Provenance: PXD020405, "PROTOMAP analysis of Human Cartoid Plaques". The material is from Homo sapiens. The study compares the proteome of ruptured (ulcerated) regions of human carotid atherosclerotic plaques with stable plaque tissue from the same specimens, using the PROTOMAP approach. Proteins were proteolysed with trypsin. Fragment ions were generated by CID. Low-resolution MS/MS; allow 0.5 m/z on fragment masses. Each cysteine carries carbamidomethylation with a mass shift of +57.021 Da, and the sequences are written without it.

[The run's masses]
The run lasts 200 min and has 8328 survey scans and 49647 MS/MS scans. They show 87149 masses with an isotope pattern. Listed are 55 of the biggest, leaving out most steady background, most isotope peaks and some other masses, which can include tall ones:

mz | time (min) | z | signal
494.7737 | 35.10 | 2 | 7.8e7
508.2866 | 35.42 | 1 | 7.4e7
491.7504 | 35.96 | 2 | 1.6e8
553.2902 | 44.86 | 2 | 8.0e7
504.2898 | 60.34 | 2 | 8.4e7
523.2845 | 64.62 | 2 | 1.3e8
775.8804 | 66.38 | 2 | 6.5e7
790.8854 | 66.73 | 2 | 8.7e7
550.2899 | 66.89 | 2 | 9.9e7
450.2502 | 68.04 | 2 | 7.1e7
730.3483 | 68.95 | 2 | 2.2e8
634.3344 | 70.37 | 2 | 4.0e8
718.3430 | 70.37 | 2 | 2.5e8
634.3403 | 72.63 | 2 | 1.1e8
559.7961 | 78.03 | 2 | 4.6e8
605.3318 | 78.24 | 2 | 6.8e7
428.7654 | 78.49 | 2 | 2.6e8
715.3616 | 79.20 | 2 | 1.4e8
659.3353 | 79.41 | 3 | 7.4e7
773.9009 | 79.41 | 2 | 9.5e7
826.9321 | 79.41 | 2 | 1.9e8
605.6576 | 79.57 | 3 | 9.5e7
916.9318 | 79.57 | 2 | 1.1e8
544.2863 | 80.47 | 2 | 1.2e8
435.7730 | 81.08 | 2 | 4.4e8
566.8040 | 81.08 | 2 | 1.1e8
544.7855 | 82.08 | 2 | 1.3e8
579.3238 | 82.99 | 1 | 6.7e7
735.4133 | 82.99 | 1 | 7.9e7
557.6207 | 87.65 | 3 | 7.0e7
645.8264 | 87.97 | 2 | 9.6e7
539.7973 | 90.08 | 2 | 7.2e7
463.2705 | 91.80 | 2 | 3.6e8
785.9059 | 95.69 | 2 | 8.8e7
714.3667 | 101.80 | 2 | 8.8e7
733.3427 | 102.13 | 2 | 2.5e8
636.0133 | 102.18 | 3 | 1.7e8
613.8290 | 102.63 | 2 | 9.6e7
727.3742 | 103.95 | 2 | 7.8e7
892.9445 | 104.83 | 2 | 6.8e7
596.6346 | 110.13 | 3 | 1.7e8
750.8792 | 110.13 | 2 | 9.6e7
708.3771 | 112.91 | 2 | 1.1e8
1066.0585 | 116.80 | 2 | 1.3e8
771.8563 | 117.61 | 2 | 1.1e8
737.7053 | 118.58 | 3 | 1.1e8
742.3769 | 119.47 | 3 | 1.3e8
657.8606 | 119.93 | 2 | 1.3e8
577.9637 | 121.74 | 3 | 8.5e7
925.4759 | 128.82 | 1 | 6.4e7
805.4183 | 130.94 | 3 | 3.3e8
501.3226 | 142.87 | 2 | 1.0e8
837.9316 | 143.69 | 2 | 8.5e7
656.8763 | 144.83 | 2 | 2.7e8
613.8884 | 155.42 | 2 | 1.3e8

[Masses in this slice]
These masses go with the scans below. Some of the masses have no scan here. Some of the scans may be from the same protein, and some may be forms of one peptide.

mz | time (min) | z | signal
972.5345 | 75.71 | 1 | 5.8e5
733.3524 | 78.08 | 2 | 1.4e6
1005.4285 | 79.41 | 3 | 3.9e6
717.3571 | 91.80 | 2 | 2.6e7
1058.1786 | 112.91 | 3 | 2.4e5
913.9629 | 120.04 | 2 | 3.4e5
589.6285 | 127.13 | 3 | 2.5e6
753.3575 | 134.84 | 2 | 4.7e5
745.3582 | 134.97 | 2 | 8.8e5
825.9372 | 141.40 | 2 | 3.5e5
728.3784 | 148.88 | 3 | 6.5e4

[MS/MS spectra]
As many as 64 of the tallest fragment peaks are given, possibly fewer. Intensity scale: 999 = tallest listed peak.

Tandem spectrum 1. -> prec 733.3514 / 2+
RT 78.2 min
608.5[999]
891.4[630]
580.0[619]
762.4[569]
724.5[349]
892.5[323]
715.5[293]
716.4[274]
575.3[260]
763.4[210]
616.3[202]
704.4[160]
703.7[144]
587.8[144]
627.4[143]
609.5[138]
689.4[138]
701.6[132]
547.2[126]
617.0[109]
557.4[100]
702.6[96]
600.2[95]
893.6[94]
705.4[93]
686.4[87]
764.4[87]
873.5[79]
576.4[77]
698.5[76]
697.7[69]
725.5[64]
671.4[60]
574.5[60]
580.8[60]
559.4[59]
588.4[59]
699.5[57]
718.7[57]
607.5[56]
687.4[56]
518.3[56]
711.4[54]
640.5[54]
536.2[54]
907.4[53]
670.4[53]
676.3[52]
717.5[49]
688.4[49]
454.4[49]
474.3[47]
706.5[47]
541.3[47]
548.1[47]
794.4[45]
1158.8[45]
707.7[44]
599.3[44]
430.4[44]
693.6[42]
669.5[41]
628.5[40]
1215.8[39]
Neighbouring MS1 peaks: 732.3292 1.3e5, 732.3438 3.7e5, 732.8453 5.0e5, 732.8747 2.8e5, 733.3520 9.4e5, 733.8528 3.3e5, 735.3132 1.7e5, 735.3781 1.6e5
Fragment matches: -
Likeliest peptide: no reliable match

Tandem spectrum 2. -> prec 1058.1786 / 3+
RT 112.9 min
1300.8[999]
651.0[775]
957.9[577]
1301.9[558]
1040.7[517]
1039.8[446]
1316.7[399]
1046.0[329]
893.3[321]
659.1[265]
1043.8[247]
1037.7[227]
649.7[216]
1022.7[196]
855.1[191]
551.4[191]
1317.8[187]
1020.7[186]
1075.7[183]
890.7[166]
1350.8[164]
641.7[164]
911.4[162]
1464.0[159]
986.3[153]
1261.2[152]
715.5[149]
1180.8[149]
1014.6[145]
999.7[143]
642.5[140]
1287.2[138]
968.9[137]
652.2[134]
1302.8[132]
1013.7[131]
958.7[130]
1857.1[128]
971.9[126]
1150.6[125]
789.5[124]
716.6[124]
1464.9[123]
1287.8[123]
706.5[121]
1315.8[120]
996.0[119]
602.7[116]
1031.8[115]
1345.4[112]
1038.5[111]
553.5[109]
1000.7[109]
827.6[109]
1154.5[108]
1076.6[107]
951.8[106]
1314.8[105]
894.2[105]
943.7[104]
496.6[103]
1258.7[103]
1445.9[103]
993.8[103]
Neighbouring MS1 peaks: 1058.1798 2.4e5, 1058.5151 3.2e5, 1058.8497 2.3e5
Fragment matches: 551.4 -> y5 | 789.5 -> y7 | 890.7 -> y8 | 1075.7 -> y10 | 1316.7 -> y13 | 659.1 -> y13(2+) | 968.9 -> y18(2+) | 1258.7 -> y23(2+) | 1287.2 -> y24(2+) | 1037.7 -> b10 | 1150.6 -> b11 | 1350.8 -> b13 | 1464.0 -> b14 | 1857.1 -> b17 | 1261.2 -> b24(2+) | 1040.7 -> b20-H2O(2+) | 602.7 -> y12(2+) or y17-H2O(3+) | 1020.7 -> y29(3+) or b10-NH3 | 1445.9 -> y14 or b14-H2O | 1038.5 -> b10 isotope | 1076.6 -> y10 isotope | 1317.8 -> y13 isotope | 1464.9 -> b14 isotope
Likeliest peptide: LSGVQDGHQDISLLYTEP[+15.9949]GAGQTHTAASFR, moderate, 65%; something else, very low, 35%

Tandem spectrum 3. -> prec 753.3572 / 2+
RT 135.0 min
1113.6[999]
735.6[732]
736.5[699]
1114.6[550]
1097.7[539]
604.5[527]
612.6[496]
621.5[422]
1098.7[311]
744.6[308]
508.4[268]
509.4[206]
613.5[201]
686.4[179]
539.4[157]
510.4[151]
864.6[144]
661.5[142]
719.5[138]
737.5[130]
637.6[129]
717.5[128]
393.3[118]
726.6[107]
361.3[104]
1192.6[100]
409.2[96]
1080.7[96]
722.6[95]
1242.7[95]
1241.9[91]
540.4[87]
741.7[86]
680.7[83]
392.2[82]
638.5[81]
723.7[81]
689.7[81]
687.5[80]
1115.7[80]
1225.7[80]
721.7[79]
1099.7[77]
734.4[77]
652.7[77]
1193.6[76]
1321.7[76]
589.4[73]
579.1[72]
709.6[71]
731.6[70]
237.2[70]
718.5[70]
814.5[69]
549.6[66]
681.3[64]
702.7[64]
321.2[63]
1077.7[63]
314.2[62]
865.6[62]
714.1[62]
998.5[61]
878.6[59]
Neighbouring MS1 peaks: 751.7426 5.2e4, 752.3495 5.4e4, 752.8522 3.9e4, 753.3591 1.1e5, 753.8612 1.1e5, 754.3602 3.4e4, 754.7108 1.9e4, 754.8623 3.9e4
Fragment matches: 321.2 -> y3 | 392.2 -> y4 | 539.4 -> y5 | 686.4 -> y6 | 814.5 -> y7 | 1113.6 -> y9 | 1241.9 -> y10 | 621.5 -> y10(2+) | 393.3 -> b3 | 998.5 -> y8-H2O | 612.6 -> y10-H2O(2+) | 237.2 -> a2 | 744.6 -> p-H2O(2+) | 687.5 -> y6 isotope
Likeliest peptide: TYQPW[+15.9949]QFFASSK, low, 60%; TYQP[+15.9949]WQFFASSK, very low, 15%; something else, very low, 25%

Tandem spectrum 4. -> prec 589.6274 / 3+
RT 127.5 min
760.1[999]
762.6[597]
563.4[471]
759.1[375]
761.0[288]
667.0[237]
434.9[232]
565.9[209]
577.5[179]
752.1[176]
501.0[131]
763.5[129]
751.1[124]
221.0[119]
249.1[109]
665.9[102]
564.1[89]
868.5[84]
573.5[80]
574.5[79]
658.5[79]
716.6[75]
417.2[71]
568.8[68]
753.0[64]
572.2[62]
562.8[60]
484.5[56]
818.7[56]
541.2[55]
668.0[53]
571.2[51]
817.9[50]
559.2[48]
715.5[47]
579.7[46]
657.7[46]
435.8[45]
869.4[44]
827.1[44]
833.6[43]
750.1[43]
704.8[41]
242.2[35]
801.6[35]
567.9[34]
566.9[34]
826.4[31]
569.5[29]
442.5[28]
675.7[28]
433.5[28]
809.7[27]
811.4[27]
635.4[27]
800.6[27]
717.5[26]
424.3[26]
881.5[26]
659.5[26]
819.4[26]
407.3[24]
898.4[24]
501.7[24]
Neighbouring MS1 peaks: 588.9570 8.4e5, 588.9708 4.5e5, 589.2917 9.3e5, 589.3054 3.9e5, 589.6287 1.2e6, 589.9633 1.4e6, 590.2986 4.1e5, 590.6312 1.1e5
Fragment matches: 868.5 -> y8 | 434.9 -> y8(2+) | 565.9 -> y10(2+) | 667.0 -> y11(2+) | 760.1 -> y13(2+) | 249.1 -> b2 | 563.4 -> b9(2+) | 751.1 -> y13-H2O(2+) | 417.2 -> b4-H2O | 221.0 -> a2 | 869.4 -> y8 isotope
Likeliest peptide: TFSVW[+15.9949]YVPEVTGTHK, moderate, 70%; something else, very low, 30%

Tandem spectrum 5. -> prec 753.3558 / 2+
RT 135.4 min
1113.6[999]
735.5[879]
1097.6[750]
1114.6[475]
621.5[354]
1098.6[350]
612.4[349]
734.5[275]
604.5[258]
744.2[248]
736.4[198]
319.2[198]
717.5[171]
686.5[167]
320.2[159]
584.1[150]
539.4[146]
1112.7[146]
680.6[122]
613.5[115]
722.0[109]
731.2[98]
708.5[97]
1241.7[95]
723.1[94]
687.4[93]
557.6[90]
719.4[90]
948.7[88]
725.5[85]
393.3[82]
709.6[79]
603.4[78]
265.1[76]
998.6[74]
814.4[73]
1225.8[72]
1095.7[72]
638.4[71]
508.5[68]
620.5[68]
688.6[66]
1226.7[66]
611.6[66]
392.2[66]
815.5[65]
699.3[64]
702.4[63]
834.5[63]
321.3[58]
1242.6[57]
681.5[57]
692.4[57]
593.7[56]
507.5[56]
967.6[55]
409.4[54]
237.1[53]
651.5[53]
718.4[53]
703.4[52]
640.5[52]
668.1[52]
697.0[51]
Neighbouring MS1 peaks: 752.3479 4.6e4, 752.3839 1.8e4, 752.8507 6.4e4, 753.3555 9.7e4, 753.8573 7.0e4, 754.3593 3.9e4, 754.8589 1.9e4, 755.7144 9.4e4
Fragment matches: 321.3 -> y3 | 392.2 -> y4 | 539.4 -> y5 | 686.5 -> y6 | 814.4 -> y7 | 1113.6 -> y9 | 557.6 -> y9(2+) | 1241.7 -> y10 | 621.5 -> y10(2+) | 265.1 -> b2 | 393.3 -> b3 | 692.4 -> b5 | 967.6 -> b7 | 998.6 -> y8-H2O | 1095.7 -> y9-H2O | 612.4 -> y10-H2O(2+) | 1097.6 -> b8-NH3 | 237.1 -> a2 | 687.4 -> y6 isotope | 1098.6 -> b8-NH3 isotope | 1242.6 -> y10 isotope
Likeliest peptide: TYQPW[+15.9949]QFFASSK, low, 60%; TYQP[+15.9949]WQFFASSK, very low, 15%; something else, very low, 25%

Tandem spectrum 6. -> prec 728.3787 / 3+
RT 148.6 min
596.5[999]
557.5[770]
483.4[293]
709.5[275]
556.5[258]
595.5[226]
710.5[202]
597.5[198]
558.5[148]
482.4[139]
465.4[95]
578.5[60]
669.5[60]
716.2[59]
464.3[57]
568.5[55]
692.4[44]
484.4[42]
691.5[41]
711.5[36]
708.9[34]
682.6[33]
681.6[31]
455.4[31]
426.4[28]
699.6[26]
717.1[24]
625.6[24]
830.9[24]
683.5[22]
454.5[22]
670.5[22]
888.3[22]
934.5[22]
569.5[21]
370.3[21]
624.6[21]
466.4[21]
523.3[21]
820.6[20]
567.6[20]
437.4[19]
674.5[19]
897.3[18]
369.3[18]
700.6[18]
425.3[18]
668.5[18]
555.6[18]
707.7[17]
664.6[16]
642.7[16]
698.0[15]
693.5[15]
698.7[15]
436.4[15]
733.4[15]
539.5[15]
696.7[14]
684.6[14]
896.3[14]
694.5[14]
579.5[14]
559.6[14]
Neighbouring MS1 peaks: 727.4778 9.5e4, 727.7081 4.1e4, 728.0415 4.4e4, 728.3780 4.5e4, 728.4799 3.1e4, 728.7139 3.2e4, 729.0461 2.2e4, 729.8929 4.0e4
Fragment matches: 523.3 -> y5 | 934.5 -> y9
Likeliest peptide: DFQPVLH[+15.9949]LVALNSPLSGGM[+15.9949]R, very low, 20%; DFQP[+15.9949]VLHLVALNSPLSGGM[+15.9949]R, very low, 15%; something else, moderate, 65%

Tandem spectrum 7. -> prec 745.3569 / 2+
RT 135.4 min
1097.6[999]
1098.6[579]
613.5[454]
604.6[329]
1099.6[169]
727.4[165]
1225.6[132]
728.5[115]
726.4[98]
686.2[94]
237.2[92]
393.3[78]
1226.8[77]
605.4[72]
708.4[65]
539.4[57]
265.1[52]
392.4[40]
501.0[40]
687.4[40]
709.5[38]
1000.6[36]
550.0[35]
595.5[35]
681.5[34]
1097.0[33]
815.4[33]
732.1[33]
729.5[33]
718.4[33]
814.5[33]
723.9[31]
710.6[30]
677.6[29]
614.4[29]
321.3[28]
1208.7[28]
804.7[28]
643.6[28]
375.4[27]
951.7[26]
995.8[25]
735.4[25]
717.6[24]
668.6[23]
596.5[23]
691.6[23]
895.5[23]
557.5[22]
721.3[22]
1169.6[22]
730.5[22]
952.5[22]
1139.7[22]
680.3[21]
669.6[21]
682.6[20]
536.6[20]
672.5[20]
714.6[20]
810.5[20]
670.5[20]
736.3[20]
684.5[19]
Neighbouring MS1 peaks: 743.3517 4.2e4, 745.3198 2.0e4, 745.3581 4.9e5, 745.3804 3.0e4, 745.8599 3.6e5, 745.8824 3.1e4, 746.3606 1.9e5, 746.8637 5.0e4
Fragment matches: 321.3 -> y3 | 392.4 -> y4 | 539.4 -> y5 | 814.5 -> y7 | 1000.6 -> y8 | 501.0 -> y8(2+) | 1097.6 -> y9 | 1225.6 -> y10 | 613.5 -> y10(2+) | 265.1 -> b2 | 393.3 -> b3 | 1169.6 -> b9 | 1208.7 -> y10-NH3 | 604.6 -> y10-H2O(2+) | 237.2 -> a2 | 1226.8 -> y10 isotope
Likeliest peptide: TYQPWQFFASSK, very high, 99%

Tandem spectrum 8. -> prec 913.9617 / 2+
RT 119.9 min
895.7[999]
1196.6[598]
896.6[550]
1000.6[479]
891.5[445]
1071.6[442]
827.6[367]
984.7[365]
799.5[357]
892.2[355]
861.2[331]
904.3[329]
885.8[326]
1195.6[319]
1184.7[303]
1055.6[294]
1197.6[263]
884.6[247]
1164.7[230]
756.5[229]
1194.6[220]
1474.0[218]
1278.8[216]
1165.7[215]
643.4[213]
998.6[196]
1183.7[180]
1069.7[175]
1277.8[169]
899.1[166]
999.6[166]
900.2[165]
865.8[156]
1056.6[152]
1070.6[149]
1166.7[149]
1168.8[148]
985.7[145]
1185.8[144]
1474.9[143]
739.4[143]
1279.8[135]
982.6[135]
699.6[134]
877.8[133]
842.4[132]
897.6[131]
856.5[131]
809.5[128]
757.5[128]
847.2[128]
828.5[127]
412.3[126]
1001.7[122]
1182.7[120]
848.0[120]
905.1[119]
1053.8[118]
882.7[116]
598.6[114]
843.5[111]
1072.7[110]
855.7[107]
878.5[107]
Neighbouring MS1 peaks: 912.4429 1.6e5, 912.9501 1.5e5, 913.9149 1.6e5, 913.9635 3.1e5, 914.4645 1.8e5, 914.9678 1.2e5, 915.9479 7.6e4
Fragment matches: -
Likeliest peptide: unassigned

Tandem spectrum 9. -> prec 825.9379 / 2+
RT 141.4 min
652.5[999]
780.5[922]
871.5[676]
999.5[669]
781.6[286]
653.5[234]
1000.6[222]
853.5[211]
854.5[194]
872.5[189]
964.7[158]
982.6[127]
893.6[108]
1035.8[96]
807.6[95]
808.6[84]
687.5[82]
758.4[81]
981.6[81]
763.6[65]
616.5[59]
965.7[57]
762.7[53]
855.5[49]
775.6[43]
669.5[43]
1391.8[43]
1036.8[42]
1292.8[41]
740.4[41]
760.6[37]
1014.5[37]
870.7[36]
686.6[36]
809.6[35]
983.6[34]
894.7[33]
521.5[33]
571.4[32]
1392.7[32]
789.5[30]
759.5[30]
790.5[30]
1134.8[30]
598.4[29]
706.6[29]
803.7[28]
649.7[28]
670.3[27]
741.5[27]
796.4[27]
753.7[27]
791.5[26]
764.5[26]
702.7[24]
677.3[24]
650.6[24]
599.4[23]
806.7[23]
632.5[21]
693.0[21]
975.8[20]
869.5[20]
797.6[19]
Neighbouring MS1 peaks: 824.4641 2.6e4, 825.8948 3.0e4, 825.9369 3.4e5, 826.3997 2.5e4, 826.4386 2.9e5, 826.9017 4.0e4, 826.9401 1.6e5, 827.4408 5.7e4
Fragment matches: 652.5 -> y6 | 780.5 -> y7 | 893.6 -> y8 | 964.7 -> y9 | 1035.8 -> y10 | 1134.8 -> y11 | 616.5 -> b6 | 687.5 -> b7 | 758.4 -> b8 | 871.5 -> b9 | 999.5 -> b10 | 1292.8 -> b13 | 1391.8 -> b14 | 763.6 -> y7-NH3 | 598.4 -> b6-H2O | 669.5 -> b7-H2O | 740.4 -> b8-H2O | 853.5 -> b9-H2O | 981.6 -> b10-H2O | 982.6 -> b10-NH3 | 653.5 -> y6 isotope | 759.5 -> b8 isotope | 764.5 -> y7-NH3 isotope | 781.6 -> y7 isotope | 872.5 -> b9 isotope | 894.7 -> y8 isotope | 965.7 -> y9 isotope | 983.6 -> b10-NH3 isotope | 1000.6 -> b10 isotope | 1036.8 -> y10 isotope | 1392.7 -> b14 isotope
Likeliest peptide: GTDNEVAALQPPVVQL, very high, 99%

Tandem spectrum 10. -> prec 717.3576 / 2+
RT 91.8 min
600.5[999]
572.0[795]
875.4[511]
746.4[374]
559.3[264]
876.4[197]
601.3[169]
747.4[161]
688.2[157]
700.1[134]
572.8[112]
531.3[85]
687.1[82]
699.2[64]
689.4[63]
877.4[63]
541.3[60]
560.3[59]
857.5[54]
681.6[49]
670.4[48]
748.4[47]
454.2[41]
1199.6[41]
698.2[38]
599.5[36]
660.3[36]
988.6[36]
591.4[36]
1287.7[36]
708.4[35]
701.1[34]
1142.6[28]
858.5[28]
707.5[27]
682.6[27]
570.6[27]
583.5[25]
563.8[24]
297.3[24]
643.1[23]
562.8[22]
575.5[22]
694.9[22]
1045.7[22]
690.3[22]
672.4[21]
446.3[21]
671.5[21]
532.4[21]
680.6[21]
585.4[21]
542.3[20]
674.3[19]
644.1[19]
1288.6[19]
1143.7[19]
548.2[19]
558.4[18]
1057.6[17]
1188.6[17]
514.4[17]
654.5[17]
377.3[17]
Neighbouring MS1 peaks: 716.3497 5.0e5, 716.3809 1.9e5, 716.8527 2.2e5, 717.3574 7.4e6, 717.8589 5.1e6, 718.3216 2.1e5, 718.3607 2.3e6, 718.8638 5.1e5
Fragment matches: 377.3 -> y3 | 548.2 -> y5 | 746.4 -> y7 | 875.4 -> y8 | 988.6 -> y9 | 1045.7 -> y10 | 1142.6 -> y11 | 572.0 -> y11(2+) | 1199.6 -> y12 | 600.5 -> y12(2+) | 446.3 -> b5 | 559.3 -> b6 | 688.2 -> b7 | 1188.6 -> b12 | 1287.7 -> b13 | 857.5 -> y8-H2O | 541.3 -> b6-H2O | 670.4 -> b7-H2O | 531.3 -> a6 | 708.4 -> p-H2O(2+) | 542.3 -> b6-H2O isotope | 560.3 -> b6 isotope | 671.5 -> b7-H2O isotope | 689.4 -> b7 isotope | 747.4 -> y7 isotope | 858.5 -> y8-H2O isotope | 876.4 -> y8 isotope | 1143.7 -> y11 isotope | 1288.6 -> b13 isotope
Likeliest peptide: AYGPGIEPTGNMVK, very high, 99%

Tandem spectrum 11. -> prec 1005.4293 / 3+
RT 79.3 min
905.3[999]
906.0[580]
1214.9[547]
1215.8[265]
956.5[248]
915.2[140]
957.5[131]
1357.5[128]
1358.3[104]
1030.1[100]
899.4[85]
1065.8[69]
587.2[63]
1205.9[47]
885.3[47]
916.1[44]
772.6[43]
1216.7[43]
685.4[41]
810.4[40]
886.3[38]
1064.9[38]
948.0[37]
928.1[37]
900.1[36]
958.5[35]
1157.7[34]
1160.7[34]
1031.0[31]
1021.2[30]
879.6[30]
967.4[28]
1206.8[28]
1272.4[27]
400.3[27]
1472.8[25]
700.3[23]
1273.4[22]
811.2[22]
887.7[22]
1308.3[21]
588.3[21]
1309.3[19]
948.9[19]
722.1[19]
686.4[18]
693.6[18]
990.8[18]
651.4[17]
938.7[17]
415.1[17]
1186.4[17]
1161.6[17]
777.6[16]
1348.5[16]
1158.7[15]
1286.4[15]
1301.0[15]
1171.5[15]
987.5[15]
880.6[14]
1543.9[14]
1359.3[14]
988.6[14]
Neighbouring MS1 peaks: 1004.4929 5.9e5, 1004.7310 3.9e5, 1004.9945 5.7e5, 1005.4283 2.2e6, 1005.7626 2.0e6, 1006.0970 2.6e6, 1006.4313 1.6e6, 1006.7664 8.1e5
Fragment matches: -
Likeliest peptide: no peptide assigned

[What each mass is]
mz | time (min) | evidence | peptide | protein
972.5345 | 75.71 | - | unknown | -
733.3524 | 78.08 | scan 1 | unknown | -
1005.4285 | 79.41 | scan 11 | unknown | -
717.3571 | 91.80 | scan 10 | AYGPGIEPTGNMVK | FLNA
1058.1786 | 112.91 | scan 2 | LSGVQDGHQDISLLYTEP[+15.9949]GAGQTHTAASFR (uncertain) | COL18A1, if the peptide is right
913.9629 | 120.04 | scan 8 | unknown | -
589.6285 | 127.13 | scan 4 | TFSVW[+15.9949]YVPEVTGTHK (uncertain) | FLNA, if the peptide is right
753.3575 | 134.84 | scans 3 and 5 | TYQPW[+15.9949]QFFASSK (uncertain) | LAMA5, if the peptide is right
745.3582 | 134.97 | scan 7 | TYQPWQFFASSK | LAMA5
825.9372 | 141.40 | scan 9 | GTDNEVAALQPPVVQL | COL18A1
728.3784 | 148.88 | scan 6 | DFQPVLH[+15.9949]LVALNSPLSGGM[+15.9949]R (only a guess) | COL18A1, if the peptide is right